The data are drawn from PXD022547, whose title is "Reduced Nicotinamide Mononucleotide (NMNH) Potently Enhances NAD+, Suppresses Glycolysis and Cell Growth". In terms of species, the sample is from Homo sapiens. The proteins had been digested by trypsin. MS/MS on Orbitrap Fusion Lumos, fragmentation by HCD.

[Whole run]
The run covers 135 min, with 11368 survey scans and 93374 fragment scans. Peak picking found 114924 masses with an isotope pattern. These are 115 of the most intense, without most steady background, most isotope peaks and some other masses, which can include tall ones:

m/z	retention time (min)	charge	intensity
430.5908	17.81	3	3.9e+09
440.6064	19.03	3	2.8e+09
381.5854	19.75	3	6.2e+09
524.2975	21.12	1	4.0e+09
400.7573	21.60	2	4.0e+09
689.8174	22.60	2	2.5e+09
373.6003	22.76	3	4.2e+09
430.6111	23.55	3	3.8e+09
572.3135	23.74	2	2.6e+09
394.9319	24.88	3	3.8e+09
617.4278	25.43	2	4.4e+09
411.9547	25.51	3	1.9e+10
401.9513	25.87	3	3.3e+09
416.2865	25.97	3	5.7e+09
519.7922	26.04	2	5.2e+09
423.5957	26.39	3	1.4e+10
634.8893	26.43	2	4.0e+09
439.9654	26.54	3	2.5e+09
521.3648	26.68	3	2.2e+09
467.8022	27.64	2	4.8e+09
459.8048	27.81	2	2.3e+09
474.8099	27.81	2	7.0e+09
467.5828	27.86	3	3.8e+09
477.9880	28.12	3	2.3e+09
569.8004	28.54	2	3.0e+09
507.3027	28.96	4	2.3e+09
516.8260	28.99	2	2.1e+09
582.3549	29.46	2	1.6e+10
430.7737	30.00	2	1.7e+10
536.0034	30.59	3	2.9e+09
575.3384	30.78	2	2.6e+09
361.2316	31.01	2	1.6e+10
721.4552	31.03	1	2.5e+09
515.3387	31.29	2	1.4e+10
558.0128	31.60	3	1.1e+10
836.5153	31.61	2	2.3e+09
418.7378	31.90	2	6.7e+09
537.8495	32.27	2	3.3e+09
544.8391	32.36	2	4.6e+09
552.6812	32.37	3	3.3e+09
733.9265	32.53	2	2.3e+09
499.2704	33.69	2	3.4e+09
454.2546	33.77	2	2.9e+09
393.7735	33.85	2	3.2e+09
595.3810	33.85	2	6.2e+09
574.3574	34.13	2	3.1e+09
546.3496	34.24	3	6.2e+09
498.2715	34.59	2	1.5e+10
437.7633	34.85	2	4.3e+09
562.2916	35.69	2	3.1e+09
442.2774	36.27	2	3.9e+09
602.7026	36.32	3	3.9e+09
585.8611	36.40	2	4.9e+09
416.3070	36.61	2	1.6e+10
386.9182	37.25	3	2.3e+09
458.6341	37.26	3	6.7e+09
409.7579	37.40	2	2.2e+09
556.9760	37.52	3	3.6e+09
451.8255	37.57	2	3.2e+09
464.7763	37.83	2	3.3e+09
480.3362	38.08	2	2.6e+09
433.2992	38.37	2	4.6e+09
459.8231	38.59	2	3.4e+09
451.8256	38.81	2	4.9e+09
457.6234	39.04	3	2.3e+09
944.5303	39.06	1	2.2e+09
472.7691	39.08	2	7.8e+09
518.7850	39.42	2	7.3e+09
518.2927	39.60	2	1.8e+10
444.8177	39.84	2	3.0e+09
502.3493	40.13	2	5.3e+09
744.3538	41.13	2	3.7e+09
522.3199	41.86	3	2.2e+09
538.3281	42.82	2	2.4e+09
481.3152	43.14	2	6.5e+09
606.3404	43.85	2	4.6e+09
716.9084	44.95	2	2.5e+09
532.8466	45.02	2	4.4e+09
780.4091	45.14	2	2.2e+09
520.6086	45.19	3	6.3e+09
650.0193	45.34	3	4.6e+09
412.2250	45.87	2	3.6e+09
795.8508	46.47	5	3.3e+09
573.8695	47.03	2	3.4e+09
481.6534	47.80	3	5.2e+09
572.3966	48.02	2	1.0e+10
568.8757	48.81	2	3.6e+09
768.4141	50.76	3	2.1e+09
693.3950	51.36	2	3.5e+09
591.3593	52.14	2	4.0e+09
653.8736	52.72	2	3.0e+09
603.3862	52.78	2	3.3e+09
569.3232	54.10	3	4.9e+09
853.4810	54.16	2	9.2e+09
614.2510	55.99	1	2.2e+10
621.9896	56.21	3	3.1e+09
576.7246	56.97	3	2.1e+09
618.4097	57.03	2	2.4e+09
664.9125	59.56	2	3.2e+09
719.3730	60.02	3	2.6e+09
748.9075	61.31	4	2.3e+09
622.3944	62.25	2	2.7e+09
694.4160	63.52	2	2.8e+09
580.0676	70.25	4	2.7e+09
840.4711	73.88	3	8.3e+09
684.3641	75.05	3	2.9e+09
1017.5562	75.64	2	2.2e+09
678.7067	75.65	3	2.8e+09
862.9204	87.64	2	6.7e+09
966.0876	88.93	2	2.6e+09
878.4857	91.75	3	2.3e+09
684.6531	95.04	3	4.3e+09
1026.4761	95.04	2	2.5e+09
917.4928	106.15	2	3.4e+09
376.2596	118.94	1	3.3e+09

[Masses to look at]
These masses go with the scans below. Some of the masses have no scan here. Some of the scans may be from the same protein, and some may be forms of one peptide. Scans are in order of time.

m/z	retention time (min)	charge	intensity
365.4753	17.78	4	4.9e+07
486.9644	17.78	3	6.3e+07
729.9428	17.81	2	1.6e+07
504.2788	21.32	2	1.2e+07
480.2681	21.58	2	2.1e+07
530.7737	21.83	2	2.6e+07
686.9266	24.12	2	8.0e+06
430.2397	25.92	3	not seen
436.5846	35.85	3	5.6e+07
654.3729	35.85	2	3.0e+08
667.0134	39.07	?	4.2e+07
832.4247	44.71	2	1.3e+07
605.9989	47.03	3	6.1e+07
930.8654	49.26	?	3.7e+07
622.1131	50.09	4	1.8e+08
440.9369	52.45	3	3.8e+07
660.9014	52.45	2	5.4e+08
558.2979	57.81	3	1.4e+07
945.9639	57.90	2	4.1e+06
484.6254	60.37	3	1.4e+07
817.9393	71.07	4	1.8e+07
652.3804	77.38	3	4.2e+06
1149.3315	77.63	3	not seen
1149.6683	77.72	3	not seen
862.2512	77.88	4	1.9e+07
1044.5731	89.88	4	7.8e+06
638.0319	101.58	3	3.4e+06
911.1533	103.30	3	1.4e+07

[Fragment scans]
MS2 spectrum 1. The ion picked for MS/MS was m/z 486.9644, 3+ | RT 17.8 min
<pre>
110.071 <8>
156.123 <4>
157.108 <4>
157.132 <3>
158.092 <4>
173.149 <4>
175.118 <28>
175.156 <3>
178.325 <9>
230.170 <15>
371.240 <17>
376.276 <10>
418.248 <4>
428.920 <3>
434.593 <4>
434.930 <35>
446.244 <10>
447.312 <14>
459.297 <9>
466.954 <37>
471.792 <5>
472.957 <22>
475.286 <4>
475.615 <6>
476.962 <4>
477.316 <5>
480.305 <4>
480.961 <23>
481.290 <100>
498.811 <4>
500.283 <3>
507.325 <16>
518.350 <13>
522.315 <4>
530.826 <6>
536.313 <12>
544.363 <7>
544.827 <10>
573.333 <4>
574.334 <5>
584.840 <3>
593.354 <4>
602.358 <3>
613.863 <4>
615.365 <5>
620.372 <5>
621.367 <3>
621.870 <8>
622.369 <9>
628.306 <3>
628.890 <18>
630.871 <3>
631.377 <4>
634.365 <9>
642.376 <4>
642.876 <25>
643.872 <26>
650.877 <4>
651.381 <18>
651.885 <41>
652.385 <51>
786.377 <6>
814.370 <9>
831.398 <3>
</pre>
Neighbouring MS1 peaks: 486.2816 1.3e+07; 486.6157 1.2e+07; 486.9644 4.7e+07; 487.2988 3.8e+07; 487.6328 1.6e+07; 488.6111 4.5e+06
Ions assigned: 157.108 [y1-H2O+], 158.092 [y1-NH3+], 175.118 [y1+], 230.170 [intact tag], 371.240 [y3+], 418.248 [a2+], 446.244 [b2+], 471.792 [b4-NH3++], 480.305 [b4++], 480.961 [prec-H2O+++], 481.290 [prec-NH3+++], 498.811 [y6-NH3++], 500.283 [y4+], 507.325 [y6++], 536.313 [b5-NH3++], 544.827 [b5++], 584.840 [b6-NH3++], 593.354 [b6++]
Interpretation: [TMT6plex]-SEK[TMT6plex]REPVR
Assignment confidence: 98%
Protein: UBX domain-containing protein 4 (UBXN4, Q92575)

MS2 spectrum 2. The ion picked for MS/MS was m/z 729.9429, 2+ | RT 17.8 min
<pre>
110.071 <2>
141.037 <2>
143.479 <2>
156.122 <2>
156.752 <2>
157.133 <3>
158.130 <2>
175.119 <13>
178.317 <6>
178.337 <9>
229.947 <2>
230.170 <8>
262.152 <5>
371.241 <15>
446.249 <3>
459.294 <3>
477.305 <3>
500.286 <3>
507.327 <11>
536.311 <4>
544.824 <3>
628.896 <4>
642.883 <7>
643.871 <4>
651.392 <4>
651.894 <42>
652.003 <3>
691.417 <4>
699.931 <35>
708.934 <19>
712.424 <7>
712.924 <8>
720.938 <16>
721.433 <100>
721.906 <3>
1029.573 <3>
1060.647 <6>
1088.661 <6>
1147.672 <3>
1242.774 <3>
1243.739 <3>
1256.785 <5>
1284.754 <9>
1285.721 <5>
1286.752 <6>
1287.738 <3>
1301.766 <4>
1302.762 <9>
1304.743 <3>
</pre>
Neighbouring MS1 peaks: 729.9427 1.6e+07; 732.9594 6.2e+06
Same neutral mass as scan 1, at another charge and at about the same time. The peaks in common include that scan's b2+, b5++, y1+, y3+, y4+ and y6++.
Ions assigned: 175.119 [y1+], 230.170 [intact tag], 371.241 [y3+], 446.249 [b2+], 500.286 [y4+], 507.327 [y6++], 536.311 [b5-NH3++], 544.824 [b5++], 642.883 [b7++], 720.938 [prec-H2O++], 721.433 [prec-NH3++], 1088.661 [b5+], 1284.754 [b7+]
Interpretation: [TMT6plex]-SEK[TMT6plex]REPVR
Assignment confidence: 75%
Lower-ranked matches: something else (25%)
Protein: UBX domain-containing protein 4 (UBXN4, Q92575), if the peptide is right

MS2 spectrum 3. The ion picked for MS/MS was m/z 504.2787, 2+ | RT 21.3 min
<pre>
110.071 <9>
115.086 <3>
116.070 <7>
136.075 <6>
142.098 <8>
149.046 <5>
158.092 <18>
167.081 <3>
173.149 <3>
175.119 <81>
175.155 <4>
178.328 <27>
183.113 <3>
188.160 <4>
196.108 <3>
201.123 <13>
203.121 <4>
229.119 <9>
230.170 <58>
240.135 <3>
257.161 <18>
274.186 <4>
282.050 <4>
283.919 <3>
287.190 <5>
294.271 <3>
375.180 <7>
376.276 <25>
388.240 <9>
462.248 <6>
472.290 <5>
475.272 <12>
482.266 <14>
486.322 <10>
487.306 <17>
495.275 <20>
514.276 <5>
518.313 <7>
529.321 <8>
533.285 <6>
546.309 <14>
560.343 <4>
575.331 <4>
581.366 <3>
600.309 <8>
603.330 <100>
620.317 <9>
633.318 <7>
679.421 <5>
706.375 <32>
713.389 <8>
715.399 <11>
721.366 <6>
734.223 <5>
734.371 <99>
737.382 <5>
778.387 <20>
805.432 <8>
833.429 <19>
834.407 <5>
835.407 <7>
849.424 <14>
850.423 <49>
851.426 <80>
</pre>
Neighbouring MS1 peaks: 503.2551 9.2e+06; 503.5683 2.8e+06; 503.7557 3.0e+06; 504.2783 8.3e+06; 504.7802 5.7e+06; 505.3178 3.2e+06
Ions assigned: 158.092 [y1-NH3+], 175.119 [y1+], 230.170 [intact tag], 257.161 [y2-NH3+], 274.186 [y2+], 287.190 [b1+], 388.240 [b2+], 462.248 [y4+], 475.272 [b3+], 495.275 [prec-H2O++], 518.313 [a4+], 533.285 [y5+], 546.309 [b4+], 575.331 [a5+], 603.330 [b5+], 620.317 [y6+], 706.375 [a6+], 721.366 [y7+], 734.371 [b6+], 833.429 [b7+]
Interpretation: [TMT6plex]-GTSAGMVR
Assignment confidence: 99%
Protein: Protein FAM118B (FAM118B, Q9BPY3)

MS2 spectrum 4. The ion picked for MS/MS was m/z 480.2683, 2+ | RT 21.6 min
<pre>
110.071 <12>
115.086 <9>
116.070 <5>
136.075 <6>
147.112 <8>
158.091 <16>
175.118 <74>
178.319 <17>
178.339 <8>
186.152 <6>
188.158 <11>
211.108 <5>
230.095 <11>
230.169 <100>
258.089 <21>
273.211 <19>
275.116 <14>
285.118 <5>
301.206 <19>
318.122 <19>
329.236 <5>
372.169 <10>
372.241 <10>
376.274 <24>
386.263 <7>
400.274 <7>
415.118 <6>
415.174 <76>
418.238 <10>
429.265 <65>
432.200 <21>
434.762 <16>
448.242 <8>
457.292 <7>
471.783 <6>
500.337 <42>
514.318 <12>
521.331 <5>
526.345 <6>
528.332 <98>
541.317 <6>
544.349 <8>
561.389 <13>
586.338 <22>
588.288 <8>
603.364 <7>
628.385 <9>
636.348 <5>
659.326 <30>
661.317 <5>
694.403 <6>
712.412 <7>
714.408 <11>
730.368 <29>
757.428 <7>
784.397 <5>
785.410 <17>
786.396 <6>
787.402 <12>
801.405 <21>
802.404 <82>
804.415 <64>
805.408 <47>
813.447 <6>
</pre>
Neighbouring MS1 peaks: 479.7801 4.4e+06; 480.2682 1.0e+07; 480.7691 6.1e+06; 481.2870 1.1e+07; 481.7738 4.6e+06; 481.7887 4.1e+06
Ions assigned: 158.091 [y1-NH3+], 175.118 [y1+], 230.169 [intact tag], 273.211 [a1+], 301.206 [b1+], 318.122 [y2-NH3+], 372.241 [b2+], 415.174 [y3-NH3+], 429.265 [b3+], 432.200 [y3+], 500.337 [a4+], 528.332 [b4+], 588.288 [y5+], 659.326 [y6+], 785.410 [b6+]
Interpretation: [TMT6plex]-AAGVPC[Carbamidomethyl]R
Assignment confidence: 90%
Protein: Bifunctional polynucleotide phosphatase/kinase (PNKP, Q96T60)

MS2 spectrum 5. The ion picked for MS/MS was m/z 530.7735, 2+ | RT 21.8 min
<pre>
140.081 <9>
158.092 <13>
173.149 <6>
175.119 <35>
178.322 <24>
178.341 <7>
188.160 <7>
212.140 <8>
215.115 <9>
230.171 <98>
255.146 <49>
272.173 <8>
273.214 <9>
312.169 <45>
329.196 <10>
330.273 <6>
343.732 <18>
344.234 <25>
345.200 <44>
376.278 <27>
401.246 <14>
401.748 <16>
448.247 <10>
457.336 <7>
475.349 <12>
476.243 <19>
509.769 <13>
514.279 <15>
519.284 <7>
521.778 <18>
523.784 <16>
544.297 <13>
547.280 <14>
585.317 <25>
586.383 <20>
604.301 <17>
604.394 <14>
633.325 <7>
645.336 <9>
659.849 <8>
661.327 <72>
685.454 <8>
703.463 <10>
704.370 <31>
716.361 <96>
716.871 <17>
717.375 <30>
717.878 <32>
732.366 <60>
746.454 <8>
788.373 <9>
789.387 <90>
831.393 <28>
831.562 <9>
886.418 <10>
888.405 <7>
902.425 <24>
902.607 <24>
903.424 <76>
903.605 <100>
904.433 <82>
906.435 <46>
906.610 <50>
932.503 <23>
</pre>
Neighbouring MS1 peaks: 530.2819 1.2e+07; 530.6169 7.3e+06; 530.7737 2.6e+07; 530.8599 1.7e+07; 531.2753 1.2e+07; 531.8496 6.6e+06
Ions assigned: 158.092 [y1-NH3+], 175.119 [y1+], 230.171 [intact tag], 255.146 [y2-NH3+], 272.173 [y2+], 312.169 [y3-NH3+], 329.196 [y3+], 345.200 [b1+], 448.247 [a2+], 476.243 [b2+], 514.279 [y6+], 519.284 [a3+], 521.778 [prec-H2O++], 547.280 [b3+], 585.317 [y7+], 604.301 [b4+], 633.325 [a5+], 661.327 [b5+], 704.370 [a6+], 716.361 [y8+], 732.366 [b6+], 789.387 [b7+]
Interpretation: [TMT6plex]-DMAGGAGPR
Assignment confidence: 99%
Protein: Kinesin light chain 2 (KLC2, Q9H0B6)

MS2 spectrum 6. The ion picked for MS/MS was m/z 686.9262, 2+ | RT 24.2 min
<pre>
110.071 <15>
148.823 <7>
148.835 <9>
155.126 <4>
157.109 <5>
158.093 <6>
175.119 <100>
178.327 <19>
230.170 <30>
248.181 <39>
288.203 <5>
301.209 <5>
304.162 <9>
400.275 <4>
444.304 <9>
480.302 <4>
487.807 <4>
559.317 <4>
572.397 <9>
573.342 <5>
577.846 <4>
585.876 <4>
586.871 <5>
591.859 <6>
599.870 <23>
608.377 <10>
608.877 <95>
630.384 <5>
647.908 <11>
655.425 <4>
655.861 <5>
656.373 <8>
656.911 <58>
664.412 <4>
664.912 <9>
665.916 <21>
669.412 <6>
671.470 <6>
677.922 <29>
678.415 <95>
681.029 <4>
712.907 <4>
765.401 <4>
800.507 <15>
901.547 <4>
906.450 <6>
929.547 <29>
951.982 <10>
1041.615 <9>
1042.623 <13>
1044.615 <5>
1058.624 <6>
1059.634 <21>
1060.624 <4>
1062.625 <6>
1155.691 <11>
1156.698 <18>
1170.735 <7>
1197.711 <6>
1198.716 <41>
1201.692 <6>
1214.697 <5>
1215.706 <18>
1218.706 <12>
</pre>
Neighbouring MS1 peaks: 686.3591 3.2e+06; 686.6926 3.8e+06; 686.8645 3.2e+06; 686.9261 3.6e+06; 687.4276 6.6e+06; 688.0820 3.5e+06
Ions assigned: 157.109 [y1-H2O+], 158.093 [y1-NH3+], 175.119 [y1+], 230.170 [intact tag], 444.304 [y3+], 572.397 [b3+], 573.342 [y4+], 599.870 [b8++], 630.384 [y8++], 671.470 [b4+], 677.922 [prec-H2O++], 678.415 [prec-NH3++], 800.507 [b5+], 929.547 [b6+], 1042.623 [b7+], 1170.735 [a8+], 1198.716 [b8+]
Interpretation: LTK[TMT6plex]VEELRR
Assignment confidence: 99%
Protein: E3 ubiquitin-protein ligase UHRF1 (UHRF1, Q96T88)

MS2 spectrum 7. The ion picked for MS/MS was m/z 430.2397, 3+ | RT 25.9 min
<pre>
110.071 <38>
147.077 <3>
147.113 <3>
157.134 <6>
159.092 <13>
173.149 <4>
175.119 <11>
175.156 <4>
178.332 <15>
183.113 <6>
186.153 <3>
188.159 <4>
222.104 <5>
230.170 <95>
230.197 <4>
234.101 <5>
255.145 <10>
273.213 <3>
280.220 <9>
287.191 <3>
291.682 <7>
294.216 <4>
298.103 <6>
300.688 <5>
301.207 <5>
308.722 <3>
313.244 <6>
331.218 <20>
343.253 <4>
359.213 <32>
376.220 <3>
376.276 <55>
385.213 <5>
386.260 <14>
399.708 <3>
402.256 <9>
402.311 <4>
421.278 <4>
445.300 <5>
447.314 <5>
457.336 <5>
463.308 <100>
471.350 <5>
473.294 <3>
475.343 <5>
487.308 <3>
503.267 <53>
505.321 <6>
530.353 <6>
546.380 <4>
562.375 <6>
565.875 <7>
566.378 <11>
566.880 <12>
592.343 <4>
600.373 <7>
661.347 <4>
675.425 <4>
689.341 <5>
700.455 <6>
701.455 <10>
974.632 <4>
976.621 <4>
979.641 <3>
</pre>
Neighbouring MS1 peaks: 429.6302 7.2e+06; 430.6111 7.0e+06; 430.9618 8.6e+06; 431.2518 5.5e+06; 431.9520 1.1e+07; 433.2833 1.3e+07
Ions assigned: 110.071 [imm. H], 159.092 [imm. W], 230.170 [intact tag], 273.213 [a1+], 291.682 [y3-H2O++], 300.688 [y3++], 301.207 [b1+], 376.276 [y1+], 385.213 [y4-NH3++], 445.300 [y2-H2O+], 463.308 [y2+], 503.267 [b3+], 600.373 [y3+], 661.347 [a4+], 689.341 [b4+]
Interpretation: [TMT6plex]-ASDWHSK[TMT6plex]
Assignment confidence: 90%
Protein: BRCA1-A complex subunit RAP80 (UIMC1, Q96RL1)

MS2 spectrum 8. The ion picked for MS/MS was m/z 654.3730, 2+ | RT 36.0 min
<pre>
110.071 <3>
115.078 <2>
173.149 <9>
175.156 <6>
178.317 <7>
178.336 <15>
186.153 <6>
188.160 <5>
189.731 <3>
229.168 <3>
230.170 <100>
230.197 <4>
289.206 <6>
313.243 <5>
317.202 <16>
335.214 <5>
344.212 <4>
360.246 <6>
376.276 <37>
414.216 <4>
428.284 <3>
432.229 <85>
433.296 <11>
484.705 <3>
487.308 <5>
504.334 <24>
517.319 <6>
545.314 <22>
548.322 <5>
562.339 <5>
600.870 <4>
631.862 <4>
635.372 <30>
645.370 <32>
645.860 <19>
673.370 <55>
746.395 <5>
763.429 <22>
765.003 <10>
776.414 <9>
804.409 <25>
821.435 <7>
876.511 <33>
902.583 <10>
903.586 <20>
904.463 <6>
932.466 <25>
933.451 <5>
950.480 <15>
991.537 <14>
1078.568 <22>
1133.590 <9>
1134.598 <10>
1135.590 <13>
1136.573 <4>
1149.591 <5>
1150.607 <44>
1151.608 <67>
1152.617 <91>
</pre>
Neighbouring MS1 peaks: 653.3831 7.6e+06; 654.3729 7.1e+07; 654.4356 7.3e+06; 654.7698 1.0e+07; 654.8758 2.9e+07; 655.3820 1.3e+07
Ions assigned: 230.170 [intact tag], 289.206 [a1+], 317.202 [b1+], 376.276 [y1+], 414.216 [b2-H2O+], 432.229 [b2+], 487.308 [y2-NH3+], 504.334 [y2+], 517.319 [a3+], 545.314 [b3+], 635.372 [y3+], 645.370 [prec-H2O++], 645.860 [prec-NH3++], 673.370 [b4+], 746.395 [y4-NH3+], 763.429 [y4+], 776.414 [a5+], 804.409 [b5+], 876.511 [y5+], 932.466 [b6+], 991.537 [y6+]
Interpretation: [TMT6plex]-SDLQMQK[TMT6plex]
Assignment confidence: 99%
Protein: Probable rRNA-processing protein EBP2 (EBNA1BP2, Q99848)

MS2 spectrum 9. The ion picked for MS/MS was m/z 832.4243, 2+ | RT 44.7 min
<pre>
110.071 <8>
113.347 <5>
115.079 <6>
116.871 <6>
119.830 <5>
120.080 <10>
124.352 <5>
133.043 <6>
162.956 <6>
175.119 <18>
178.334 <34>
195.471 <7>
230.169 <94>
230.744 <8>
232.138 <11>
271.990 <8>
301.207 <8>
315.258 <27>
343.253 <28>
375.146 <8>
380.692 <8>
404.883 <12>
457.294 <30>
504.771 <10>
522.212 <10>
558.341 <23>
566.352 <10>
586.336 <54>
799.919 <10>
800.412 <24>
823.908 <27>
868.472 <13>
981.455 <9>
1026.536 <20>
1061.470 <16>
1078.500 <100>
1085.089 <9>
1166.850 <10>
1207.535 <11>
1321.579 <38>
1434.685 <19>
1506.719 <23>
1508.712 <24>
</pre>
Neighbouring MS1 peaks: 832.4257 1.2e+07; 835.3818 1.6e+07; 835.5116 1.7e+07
Ions assigned: 120.080 [imm. F], 133.043 [imm. C(cam)], 175.119 [y1+], 230.169 [intact tag], 232.138 [y2+], 315.258 [a1+], 343.253 [b1+], 375.146 [y3-NH3+], 457.294 [b2+], 522.212 [y4-NH3+], 558.341 [a3+], 586.336 [b3+], 823.908 [prec-NH3++], 868.472 [b6+], 981.455 [y9+], 1026.536 [b8+], 1061.470 [y10-NH3+], 1078.500 [y10+], 1207.535 [y11+], 1321.579 [y12+]
Interpretation: [TMT6plex]-INEPGQSAVFC[Carbamidomethyl]GR
Assignment confidence: 99%
Protein: E3 ubiquitin-protein ligase HERC2 (HERC2, O95714)

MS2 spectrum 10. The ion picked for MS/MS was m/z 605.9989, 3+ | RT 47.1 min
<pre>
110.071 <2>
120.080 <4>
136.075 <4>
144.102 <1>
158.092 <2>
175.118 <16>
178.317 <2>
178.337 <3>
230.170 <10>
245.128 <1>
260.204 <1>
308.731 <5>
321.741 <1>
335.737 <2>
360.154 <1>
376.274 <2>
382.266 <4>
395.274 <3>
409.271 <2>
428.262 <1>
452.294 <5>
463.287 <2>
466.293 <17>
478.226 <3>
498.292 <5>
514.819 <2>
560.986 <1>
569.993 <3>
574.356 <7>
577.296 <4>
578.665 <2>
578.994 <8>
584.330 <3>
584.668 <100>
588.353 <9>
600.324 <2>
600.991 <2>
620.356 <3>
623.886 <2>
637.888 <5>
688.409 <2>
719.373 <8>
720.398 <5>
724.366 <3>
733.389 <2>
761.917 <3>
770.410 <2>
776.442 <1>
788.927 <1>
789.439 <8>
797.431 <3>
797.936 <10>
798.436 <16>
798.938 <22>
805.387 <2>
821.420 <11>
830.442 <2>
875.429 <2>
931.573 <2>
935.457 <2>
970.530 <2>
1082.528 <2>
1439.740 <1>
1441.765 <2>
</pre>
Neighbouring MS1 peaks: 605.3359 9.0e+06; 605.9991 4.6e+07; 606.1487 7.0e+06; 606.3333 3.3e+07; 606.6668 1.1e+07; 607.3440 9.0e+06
Ions assigned: 120.080 [imm. F], 158.092 [y1-NH3+], 175.118 [y1+], 230.170 [intact tag], 360.154 [y3-NH3+], 478.226 [y4+], 498.292 [b4++], 577.296 [y5+], 584.668 [prec-CH4SO+++], 600.324 [prec-NH3+++], 620.356 [b6++], 720.398 [b8++], 724.366 [y6+], 821.420 [y7+], 931.573 [b4-CH4SO+], 935.457 [y8+], 1082.528 [y9+]
Interpretation: [TMT6plex]-M[Oxidation]K[TMT6plex]FNPFVTSDR
Assignment confidence: 99%
Protein: Ribosomal protein uL24-like (RPL26L1, Q9UNX3) (or a close relative)

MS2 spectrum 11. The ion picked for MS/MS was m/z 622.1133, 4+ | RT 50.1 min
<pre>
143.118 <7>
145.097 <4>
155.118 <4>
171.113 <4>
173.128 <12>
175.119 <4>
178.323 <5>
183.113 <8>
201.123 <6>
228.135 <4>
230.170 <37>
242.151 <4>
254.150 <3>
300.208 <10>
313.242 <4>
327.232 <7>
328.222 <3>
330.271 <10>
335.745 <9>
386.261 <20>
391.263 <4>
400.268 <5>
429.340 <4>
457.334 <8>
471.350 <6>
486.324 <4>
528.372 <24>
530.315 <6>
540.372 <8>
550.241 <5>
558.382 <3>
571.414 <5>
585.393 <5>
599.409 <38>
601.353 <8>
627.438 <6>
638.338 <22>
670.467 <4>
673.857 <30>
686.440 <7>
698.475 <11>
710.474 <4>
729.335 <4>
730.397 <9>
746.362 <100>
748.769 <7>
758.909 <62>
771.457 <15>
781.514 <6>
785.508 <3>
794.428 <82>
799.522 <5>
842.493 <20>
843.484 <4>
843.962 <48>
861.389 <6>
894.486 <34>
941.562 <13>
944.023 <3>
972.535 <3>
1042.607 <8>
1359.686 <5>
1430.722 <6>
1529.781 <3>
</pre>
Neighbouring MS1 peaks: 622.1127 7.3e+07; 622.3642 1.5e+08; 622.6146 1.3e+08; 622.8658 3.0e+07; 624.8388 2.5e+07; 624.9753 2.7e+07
Ions assigned: no ion series assigned
Interpretation: unknown

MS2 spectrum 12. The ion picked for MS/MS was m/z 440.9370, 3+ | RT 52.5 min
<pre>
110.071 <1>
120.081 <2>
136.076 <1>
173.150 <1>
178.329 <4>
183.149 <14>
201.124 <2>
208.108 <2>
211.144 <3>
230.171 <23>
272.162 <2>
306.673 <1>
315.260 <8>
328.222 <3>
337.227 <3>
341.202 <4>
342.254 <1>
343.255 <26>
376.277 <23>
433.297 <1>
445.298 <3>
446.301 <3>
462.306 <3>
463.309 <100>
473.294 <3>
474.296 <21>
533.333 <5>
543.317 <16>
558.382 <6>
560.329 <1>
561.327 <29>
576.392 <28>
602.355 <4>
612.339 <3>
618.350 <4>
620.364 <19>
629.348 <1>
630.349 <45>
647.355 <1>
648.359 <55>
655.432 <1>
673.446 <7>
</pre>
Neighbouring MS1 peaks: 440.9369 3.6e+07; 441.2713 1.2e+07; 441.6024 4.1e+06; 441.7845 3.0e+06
Ions assigned: 183.149 [int PL-CO], 201.124 [int LS], 211.144 [int PL], 230.171 [intact tag], 315.260 [a1+], 328.222 [y4-H2O++], 337.227 [y4++], 343.255 [b1+], 376.277 [y1+], 445.298 [y2-H2O+], 446.301 [a2+], 463.309 [y2+], 474.296 [b2+], 533.333 [a3+], 543.317 [b3-H2O+], 558.382 [y3-H2O+], 561.327 [b3+], 576.392 [y3+], 620.364 [a4+], 630.349 [b4-H2O+], 648.359 [b4+], 655.432 [y4-H2O+], 673.446 [y4+]
Interpretation: [TMT6plex]-IMSSPLSK[TMT6plex]
Assignment confidence: 99%
Protein: Ribosomal protein uL24-like (RPL26L1, Q9UNX3) (or a close relative)

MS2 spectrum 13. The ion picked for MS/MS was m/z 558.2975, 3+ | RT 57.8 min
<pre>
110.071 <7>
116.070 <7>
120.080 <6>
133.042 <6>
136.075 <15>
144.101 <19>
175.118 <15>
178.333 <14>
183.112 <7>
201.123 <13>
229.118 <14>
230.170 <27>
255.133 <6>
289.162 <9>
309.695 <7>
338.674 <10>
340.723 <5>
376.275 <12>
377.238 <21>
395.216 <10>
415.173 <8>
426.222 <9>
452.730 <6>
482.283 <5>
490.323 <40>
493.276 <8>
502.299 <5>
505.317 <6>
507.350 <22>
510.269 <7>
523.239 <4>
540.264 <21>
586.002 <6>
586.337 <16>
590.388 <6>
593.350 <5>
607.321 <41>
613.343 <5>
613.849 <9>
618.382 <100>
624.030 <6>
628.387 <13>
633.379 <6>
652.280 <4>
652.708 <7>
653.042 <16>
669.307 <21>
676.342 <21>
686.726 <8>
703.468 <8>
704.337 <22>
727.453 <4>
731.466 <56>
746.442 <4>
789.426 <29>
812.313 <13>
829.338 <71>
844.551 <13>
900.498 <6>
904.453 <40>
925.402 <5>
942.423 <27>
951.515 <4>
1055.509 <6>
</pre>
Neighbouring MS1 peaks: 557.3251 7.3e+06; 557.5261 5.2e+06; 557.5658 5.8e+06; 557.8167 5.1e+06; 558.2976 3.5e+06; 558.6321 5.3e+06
Ions assigned: 110.071 [imm. H], 120.080 [imm. F], 133.042 [imm. C(cam)], 175.118 [y1+], 230.170 [intact tag], 289.162 [y2+], 377.238 [b1+], 415.173 [y6++], 426.222 [y3+], 490.323 [b2+], 523.239 [y4-NH3+], 540.264 [y4+], 590.388 [a3+], 618.382 [b3+], 652.280 [y5-NH3+], 669.307 [y5+], 703.468 [a4+], 731.466 [b4+], 812.313 [y6-NH3+], 829.338 [y6+], 844.551 [b5+], 925.402 [y7-NH3+], 942.423 [y7+], 1055.509 [y8+]
Interpretation: [TMT6plex]-FLQLLC[Carbamidomethyl]ENHNR
Assignment confidence: 99%
Protein: Inositol 1,4,5-trisphosphate-gated calcium channel ITPR3 (ITPR3, Q14573) (or a close relative)

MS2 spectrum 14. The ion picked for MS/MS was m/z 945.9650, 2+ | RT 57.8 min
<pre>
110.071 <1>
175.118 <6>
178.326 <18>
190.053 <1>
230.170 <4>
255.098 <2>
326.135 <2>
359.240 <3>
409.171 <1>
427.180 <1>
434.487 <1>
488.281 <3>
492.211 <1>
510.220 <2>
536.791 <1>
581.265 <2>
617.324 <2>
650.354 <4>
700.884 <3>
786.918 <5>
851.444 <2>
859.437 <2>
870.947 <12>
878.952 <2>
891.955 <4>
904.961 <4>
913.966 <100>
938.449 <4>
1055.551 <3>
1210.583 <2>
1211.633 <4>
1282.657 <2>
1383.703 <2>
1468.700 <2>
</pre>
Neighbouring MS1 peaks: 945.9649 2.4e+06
Ions assigned: 175.118 [y1+], 190.053 [b1+], 255.098 [b2-CH4SO+], 326.135 [b3-CH4SO+], 359.240 [y3+], 427.180 [b4-CH4SO+], 488.281 [y4+], 536.791 [y9++], 617.324 [y5+], 650.354 [y12++], 700.884 [y13++], 786.918 [y15++], 851.444 [y16++], 913.966 [prec-CH4SO++], 1055.551 [y9-NH3+], 1211.633 [y11-NH3+], 1282.657 [y12-NH3+]
Interpretation: [Acetyl]-M[Oxidation]EATTAGVGRLEEEALR
Assignment confidence: 99%
Protein: Coiled-coil domain-containing protein 12 (CCDC12, Q8WUD4)

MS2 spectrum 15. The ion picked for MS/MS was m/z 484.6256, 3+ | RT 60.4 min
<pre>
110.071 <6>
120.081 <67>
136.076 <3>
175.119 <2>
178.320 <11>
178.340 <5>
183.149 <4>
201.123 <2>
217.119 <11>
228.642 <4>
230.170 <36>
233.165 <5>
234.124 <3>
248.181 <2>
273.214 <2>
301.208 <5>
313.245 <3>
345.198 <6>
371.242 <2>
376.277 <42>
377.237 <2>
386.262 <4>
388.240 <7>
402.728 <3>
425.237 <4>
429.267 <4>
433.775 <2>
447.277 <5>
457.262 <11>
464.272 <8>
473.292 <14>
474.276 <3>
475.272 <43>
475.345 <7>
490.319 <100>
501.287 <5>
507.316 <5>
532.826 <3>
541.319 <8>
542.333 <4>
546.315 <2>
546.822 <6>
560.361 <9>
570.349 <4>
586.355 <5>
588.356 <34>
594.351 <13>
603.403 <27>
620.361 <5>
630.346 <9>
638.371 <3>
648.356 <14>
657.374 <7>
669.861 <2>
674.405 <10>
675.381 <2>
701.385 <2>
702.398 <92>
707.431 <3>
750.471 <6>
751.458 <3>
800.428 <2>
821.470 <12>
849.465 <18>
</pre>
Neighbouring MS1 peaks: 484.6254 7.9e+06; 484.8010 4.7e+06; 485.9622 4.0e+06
Ions assigned: 120.081 [imm. F], 201.123 [int SL], 230.170 [intact tag], 273.214 [a1+], 301.208 [b1+], 376.277 [y1+], 388.240 [b2+], 447.277 [a3+], 457.262 [b3-H2O+], 473.292 [y2-NH3+], 475.272 [b3+], 490.319 [y2+], 560.361 [a4+], 570.349 [b4-H2O+], 588.356 [b4+], 603.403 [y3+], 674.405 [a5+], 702.398 [b5+], 750.471 [y4+], 821.470 [a6+], 849.465 [b6+]
Interpretation: [TMT6plex]-ASSLNFLNK[TMT6plex]
Assignment confidence: 99%
Protein: Kinesin light chain 2 (KLC2, Q9H0B6)

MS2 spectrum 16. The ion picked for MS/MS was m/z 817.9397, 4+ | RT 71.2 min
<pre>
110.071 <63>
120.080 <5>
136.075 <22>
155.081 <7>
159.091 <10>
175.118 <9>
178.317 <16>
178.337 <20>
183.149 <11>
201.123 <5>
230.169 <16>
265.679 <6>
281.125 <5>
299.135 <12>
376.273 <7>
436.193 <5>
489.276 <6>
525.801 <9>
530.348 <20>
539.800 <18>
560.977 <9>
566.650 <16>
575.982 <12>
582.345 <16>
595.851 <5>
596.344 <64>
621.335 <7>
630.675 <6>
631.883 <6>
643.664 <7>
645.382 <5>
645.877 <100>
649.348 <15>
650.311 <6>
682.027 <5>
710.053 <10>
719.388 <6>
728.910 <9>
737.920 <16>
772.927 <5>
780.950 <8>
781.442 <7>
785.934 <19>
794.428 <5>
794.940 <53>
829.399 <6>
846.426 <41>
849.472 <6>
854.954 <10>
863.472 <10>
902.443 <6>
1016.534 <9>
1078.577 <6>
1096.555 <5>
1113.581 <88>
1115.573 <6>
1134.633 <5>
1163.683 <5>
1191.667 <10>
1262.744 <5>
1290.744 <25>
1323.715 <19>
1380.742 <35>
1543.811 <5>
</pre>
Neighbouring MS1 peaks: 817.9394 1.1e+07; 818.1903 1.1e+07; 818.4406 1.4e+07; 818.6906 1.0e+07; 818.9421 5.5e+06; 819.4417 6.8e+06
Ions assigned: 110.071 [imm. H], 136.075 [imm. Y], 155.081 [int GP], 159.091 [imm. W], 175.118 [y1+], 230.169 [intact tag], 281.125 [int PSN-H2O], 299.135 [int PSN], 436.193 [int PSNH], 489.276 [b4++], 539.800 [b5++], 575.982 [b11+++], 596.344 [b6++], 645.877 [b7++], 649.348 [b13+++], 650.311 [y5+], 719.388 [b15+++], 728.910 [b9-H2O++], 737.920 [b9++], 785.934 [b10-H2O++], 794.940 [b10++], 829.399 [y7-NH3+], 846.426 [y7+], 854.954 [b11-NH3++], 863.472 [b11++], 1016.534 [y9+], 1096.555 [y10-NH3+], 1113.581 [y10+], 1163.683 [a6+], 1191.667 [b6+], 1262.744 [a7+], 1290.744 [b7+], 1323.715 [y12+], 1380.742 [y13+], 1543.811 [y14+]
Interpretation: [TMT6plex]-TK[TMT6plex]EC[Carbamidomethyl]TIVPSNHYGPIPGIPVGTMWR
Assignment confidence: 99%
Protein: E3 ubiquitin-protein ligase UHRF1 (UHRF1, Q96T88)

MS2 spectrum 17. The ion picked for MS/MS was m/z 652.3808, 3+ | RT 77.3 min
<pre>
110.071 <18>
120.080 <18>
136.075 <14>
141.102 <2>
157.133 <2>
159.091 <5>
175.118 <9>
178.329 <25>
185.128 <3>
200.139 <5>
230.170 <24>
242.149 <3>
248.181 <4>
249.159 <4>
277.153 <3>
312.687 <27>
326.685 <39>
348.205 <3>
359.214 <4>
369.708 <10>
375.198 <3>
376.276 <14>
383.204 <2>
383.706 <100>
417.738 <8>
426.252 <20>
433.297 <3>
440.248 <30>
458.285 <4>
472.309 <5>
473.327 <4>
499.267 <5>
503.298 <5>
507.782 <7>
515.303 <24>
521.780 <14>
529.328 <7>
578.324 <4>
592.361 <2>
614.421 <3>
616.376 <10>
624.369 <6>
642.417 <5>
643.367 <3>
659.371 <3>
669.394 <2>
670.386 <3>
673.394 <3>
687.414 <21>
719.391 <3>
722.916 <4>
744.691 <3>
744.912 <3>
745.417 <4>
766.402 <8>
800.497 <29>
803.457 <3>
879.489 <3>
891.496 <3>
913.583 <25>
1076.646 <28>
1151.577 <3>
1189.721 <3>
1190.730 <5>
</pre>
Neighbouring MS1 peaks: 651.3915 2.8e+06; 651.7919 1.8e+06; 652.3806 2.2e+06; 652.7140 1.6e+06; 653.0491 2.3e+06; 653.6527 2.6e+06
Ions assigned: 110.071 [imm. H], 136.075 [imm. Y], 157.133 [int LA-CO], 175.118 [y1+], 185.128 [int LA], 230.170 [intact tag], 242.149 [int LQ], 249.159 [int IY-CO], 277.153 [int IY], 326.685 [b4++], 359.214 [b1+], 375.198 [b5-NH3++], 383.706 [b5++], 440.248 [b6++], 458.285 [b2+], 503.298 [y4+], 515.303 [b3+], 521.780 [b7++], 578.324 [b8++], 616.376 [y5+], 669.394 [y6-H2O+], 670.386 [b10++], 687.414 [y6+], 766.402 [b5+], 800.497 [y7+], 879.489 [b6+], 913.583 [y8+], 1076.646 [y9+], 1189.721 [y10+]
Interpretation: [TMT6plex]-EVGHNIYILALQLSR
Assignment confidence: 99%
Protein: Inositol 1,4,5-trisphosphate-gated calcium channel ITPR3 (ITPR3, Q14573)

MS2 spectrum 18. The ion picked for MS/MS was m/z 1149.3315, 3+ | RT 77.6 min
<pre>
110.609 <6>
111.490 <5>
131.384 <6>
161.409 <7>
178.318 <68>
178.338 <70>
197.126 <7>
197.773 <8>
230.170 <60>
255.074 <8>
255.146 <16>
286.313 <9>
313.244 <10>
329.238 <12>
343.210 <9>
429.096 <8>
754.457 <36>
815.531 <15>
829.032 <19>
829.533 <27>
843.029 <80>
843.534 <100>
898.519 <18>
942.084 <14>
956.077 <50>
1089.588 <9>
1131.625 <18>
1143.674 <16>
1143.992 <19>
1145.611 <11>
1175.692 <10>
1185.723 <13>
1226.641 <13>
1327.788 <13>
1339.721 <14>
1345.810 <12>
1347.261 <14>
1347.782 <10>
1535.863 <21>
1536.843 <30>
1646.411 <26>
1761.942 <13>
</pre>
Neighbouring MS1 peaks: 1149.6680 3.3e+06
Ions assigned: 230.170 [intact tag], 255.146 [y2-NH3+], 329.238 [b1+], 343.210 [y3+], 754.457 [y7+], 815.531 [b3+], 843.029 [b9++], 843.534 [b9++ iso1], 956.077 [b11++], 1143.674 [prec-NH3+++], 1185.723 [b6+], 1226.641 [y11+], 1327.788 [b8+], 1339.721 [y12+], 1535.863 [y14+], 1761.942 [y16+]
Interpretation: [TMT6plex]-VK[TMT6plex]EQLEAAK[TMT6plex]PEPVIEEVDLANLAPR
Assignment confidence: 90%
Protein: Coiled-coil domain-containing protein 12 (CCDC12, Q8WUD4)

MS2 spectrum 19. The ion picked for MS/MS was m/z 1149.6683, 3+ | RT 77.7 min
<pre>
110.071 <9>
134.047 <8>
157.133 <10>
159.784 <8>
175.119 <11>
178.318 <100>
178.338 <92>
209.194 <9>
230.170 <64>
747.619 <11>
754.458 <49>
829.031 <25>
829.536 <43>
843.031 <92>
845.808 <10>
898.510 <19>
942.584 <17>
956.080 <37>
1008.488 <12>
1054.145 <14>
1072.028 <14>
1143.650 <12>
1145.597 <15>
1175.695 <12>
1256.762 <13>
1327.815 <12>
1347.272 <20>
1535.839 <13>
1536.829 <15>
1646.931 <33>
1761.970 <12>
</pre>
Ions assigned: 175.119 [y1+], 230.170 [intact tag], 754.458 [y7+], 843.031 [b9++], 956.080 [b11++], 1054.145 [b13++], 1143.650 [prec-NH3+++], 1256.762 [b7+], 1327.815 [b8+], 1535.839 [y14+]
Interpretation: [TMT6plex]-VK[TMT6plex]EQLEAAK[TMT6plex]PEPVIEEVDLANLAPR via the M+1 peak
Assignment confidence: 90%
Protein: Coiled-coil domain-containing protein 12 (CCDC12, Q8WUD4)

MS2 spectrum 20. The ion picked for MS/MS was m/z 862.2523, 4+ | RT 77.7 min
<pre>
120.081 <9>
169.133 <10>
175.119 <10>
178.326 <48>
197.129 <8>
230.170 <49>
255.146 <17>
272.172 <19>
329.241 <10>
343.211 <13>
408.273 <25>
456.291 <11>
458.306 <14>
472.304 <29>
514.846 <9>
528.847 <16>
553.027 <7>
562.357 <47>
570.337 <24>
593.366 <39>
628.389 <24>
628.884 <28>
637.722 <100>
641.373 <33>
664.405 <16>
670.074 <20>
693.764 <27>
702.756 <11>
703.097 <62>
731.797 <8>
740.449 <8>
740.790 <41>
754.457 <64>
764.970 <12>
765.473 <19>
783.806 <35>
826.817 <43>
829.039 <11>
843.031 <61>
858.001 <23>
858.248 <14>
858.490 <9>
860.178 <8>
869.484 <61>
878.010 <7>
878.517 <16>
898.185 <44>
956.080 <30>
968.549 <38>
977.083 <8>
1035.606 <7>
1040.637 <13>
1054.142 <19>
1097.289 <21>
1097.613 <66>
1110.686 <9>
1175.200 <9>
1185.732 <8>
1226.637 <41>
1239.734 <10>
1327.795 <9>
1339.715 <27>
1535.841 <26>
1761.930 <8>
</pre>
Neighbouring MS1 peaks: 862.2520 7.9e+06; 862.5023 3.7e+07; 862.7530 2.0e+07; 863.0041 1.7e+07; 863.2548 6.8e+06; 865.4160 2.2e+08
Same neutral mass as scan 18, at another charge and at about the same time. Recurring here: that scan's b9++, b11++, y3+, y7+, y11+, y12+, y14+ and y16+.
Ions assigned: 169.133 [int PV-CO], 175.119 [y1+], 197.129 [int PV], 230.170 [intact tag], 255.146 [y2-NH3+], 272.172 [y2+], 329.241 [b1+], 343.211 [y3+], 408.273 [b3++], 456.291 [y4+], 472.304 [b4++], 528.847 [b5++], 562.357 [b9+++], 570.337 [y5+], 593.366 [b6++], 628.884 [b7++], 637.722 [b11+++], 641.373 [y6+], 664.405 [b8++], 670.074 [b12+++], 703.097 [b13+++], 740.790 [b14+++], 754.457 [y7+], 783.806 [b15+++], 826.817 [b16+++], 843.031 [b9++], 858.001 [prec-NH3++++], 858.248 [prec-NH3++++ iso1], 869.484 [y8+], 898.185 [b18+++], 956.080 [b11++], 968.549 [y9+], 1054.142 [b13++], 1110.686 [b14++], 1175.200 [b15++], 1185.732 [b6+], 1226.637 [y11+], 1239.734 [b16++], 1327.795 [b8+], 1339.715 [y12+], 1535.841 [y14+], 1761.930 [y16+]
Interpretation: [TMT6plex]-VK[TMT6plex]EQLEAAK[TMT6plex]PEPVIEEVDLANLAPR
Assignment confidence: 99%
Protein: Coiled-coil domain-containing protein 12 (CCDC12, Q8WUD4)

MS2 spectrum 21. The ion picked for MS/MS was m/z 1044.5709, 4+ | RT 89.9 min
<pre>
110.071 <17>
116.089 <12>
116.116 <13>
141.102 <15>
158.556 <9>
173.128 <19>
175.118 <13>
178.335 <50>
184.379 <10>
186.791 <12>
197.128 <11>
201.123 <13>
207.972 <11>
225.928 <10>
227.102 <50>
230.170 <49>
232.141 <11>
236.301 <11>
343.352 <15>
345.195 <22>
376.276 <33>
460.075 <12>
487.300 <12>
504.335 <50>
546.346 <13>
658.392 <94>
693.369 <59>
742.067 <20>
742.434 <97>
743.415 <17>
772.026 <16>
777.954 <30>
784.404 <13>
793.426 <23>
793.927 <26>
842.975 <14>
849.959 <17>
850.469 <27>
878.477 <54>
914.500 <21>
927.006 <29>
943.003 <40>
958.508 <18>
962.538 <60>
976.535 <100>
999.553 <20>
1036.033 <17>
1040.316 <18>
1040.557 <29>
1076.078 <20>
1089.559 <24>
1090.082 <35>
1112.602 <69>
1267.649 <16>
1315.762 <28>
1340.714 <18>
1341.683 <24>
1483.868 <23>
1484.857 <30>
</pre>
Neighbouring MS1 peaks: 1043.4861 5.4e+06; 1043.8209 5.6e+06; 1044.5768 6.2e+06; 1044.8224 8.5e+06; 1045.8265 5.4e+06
Ions assigned: 173.128 [int VT-CO], 197.128 [int PV], 201.123 [int VT], 227.102 [int PE], 230.170 [intact tag], 345.195 [b1+], 376.276 [y1+], 487.300 [y2-NH3+], 504.335 [y2+], 658.392 [y7++], 693.369 [b9++], 742.067 [y17+++], 742.434 [y9++], 777.954 [y10++], 793.426 [b11++], 793.927 [b11++ iso1], 849.959 [b12++], 878.477 [b13++], 914.500 [y13++], 927.006 [b14++], 943.003 [y14++], 976.535 [b15++], 999.553 [y15++], 1040.316 [prec-NH3++++], 1112.602 [y17++], 1315.762 [y7+], 1483.868 [y9+]
Interpretation: [TMT6plex]-DLEWVERLDVTLGPVPEIGGSEAPAPQNK[TMT6plex]DQK[TMT6plex]
Assignment confidence: 90%
Protein: Probable rRNA-processing protein EBP2 (EBNA1BP2, Q99848)

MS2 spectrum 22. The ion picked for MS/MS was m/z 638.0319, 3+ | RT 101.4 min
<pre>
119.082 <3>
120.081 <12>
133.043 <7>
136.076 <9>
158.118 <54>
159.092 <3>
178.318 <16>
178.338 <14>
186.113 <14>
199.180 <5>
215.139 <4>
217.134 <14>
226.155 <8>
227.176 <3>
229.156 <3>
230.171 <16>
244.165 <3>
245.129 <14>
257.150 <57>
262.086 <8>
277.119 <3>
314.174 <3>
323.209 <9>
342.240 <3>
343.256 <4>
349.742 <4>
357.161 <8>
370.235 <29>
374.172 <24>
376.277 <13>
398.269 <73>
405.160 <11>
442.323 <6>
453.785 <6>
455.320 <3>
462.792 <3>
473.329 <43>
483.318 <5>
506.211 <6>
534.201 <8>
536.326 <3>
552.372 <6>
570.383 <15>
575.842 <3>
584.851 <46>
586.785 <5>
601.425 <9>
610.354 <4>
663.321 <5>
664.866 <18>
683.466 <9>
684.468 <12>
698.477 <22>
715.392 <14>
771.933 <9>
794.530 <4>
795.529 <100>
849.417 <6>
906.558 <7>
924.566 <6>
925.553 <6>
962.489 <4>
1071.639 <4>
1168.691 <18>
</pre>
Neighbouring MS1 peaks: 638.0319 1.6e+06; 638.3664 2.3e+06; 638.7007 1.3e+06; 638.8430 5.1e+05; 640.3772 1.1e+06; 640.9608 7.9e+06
Ions assigned: no ion series assigned
Interpretation: no peptide assigned

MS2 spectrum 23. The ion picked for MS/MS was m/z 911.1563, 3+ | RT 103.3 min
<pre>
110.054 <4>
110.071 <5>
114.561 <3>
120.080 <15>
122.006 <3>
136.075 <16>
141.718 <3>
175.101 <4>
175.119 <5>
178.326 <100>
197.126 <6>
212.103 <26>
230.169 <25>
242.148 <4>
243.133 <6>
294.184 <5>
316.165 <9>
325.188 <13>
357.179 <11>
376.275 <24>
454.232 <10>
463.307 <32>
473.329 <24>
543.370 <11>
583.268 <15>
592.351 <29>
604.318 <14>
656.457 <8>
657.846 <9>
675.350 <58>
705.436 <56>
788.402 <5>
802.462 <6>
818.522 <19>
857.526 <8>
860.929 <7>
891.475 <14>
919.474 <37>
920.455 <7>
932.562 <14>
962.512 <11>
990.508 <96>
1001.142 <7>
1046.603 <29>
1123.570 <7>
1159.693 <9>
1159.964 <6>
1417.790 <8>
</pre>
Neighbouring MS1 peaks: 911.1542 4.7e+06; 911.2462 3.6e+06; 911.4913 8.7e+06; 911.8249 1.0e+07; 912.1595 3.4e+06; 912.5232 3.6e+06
Ions assigned: 120.080 [imm. F], 212.103 [int PN], 230.169 [intact tag], 243.133 [int LE], 316.165 [int APF], 325.188 [int PNL], 357.179 [int NLE], 376.275 [y1+], 454.232 [int PNLE], 463.307 [y2+], 592.351 [y3+], 604.318 [b4+], 675.350 [b5+], 705.436 [y4+], 818.522 [y5+], 891.475 [a7+], 919.474 [b7+], 932.562 [y6+], 962.512 [a8+], 990.508 [b8+], 1046.603 [y7+], 1159.693 [y8+], 1417.790 [y10+]
Interpretation: [TMT6plex]-DTGTAPFAPNLEEINNILESK[TMT6plex]
Assignment confidence: 99%
Protein: Cordon-bleu protein-like 1 (COBLL1, Q53SF7)

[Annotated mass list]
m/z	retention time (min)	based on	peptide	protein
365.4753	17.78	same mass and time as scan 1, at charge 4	[TMT6plex]-SEK[TMT6plex]REPVR	UBXN4
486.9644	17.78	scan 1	[TMT6plex]-SEK[TMT6plex]REPVR	UBXN4
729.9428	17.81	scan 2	[TMT6plex]-SEK[TMT6plex]REPVR (uncertain)	UBXN4, if the peptide is right
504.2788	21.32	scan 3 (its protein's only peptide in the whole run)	[TMT6plex]-GTSAGMVR	FAM118B (rests on one peptide)
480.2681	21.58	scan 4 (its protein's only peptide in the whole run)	[TMT6plex]-AAGVPC[Carbamidomethyl]R	PNKP (rests on one peptide)
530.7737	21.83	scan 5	[TMT6plex]-DMAGGAGPR	KLC2
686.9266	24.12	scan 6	LTK[TMT6plex]VEELRR	UHRF1
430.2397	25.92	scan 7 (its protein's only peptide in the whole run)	[TMT6plex]-ASDWHSK[TMT6plex]	UIMC1 (rests on one peptide)
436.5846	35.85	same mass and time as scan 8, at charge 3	[TMT6plex]-SDLQMQK[TMT6plex]	EBNA1BP2
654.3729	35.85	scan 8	[TMT6plex]-SDLQMQK[TMT6plex]	EBNA1BP2
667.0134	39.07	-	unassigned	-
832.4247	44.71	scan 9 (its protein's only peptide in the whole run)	[TMT6plex]-INEPGQSAVFC[Carbamidomethyl]GR	HERC2 (rests on one peptide)
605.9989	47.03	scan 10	[TMT6plex]-M[Oxidation]K[TMT6plex]FNPFVTSDR	RPL26L1 (or a close relative)
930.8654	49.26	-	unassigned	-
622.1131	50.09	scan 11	unassigned	-
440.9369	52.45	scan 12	[TMT6plex]-IMSSPLSK[TMT6plex]	RPL26L1 (or a close relative)
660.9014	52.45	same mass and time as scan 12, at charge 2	[TMT6plex]-IMSSPLSK[TMT6plex]	RPL26L1 (or a close relative)
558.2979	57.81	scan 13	[TMT6plex]-FLQLLC[Carbamidomethyl]ENHNR	ITPR3 (or a close relative)
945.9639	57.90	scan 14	[Acetyl]-M[Oxidation]EATTAGVGRLEEEALR	CCDC12
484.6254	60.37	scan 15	[TMT6plex]-ASSLNFLNK[TMT6plex]	KLC2
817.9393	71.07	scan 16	[TMT6plex]-TK[TMT6plex]EC[Carbamidomethyl]TIVPSNHYGPIPGIPVGTMWR	UHRF1
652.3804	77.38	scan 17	[TMT6plex]-EVGHNIYILALQLSR	ITPR3
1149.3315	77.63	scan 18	[TMT6plex]-VK[TMT6plex]EQLEAAK[TMT6plex]PEPVIEEVDLANLAPR	CCDC12
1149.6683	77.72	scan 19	[TMT6plex]-VK[TMT6plex]EQLEAAK[TMT6plex]PEPVIEEVDLANLAPR via the M+1 peak	CCDC12
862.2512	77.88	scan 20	[TMT6plex]-VK[TMT6plex]EQLEAAK[TMT6plex]PEPVIEEVDLANLAPR	CCDC12
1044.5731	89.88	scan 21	[TMT6plex]-DLEWVERLDVTLGPVPEIGGSEAPAPQNK[TMT6plex]DQK[TMT6plex]	EBNA1BP2
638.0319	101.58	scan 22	unassigned	-
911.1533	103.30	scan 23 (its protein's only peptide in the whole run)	[TMT6plex]-DTGTAPFAPNLEEINNILESK[TMT6plex]	COBLL1 (rests on one peptide)

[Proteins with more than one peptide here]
- Scans 5 and 15: 2 peptides of Kinesin light chain 2 (KLC2, Q9H0B6). These scans cover residues 510-518 and 580-588 of its 622 residues.
- Scans 6 and 16: 2 peptides of E3 ubiquitin-protein ligase UHRF1 (UHRF1, Q96T88). These scans cover residues 22-30 and 407-431 of its 793 residues.
- Scans 8 and 21: 2 peptides of Probable rRNA-processing protein EBP2 (EBNA1BP2, Q99848). These scans cover residues 63-94 and 143-149 of its 306 residues.
- Scans 10 and 12: 2 peptides of Ribosomal protein uL24-like (RPL26L1, Q9UNX3). These scans cover residues 1-11 and 29-36 of its 145 residues. Each could also come from a close relative.
- Scans 13 and 17: 2 peptides of Inositol 1,4,5-trisphosphate-gated calcium channel ITPR3 (ITPR3, Q14573). These scans cover residues 1876-1886 and 2048-2062 of its 2671 residues. 1 of the peptides could also come from a close relative.
- Scans 14, 18, 19 and 20: 2 peptides of Coiled-coil domain-containing protein 12 (CCDC12, Q8WUD4). These scans cover residues 1-17 and 86-110 of its 166 residues.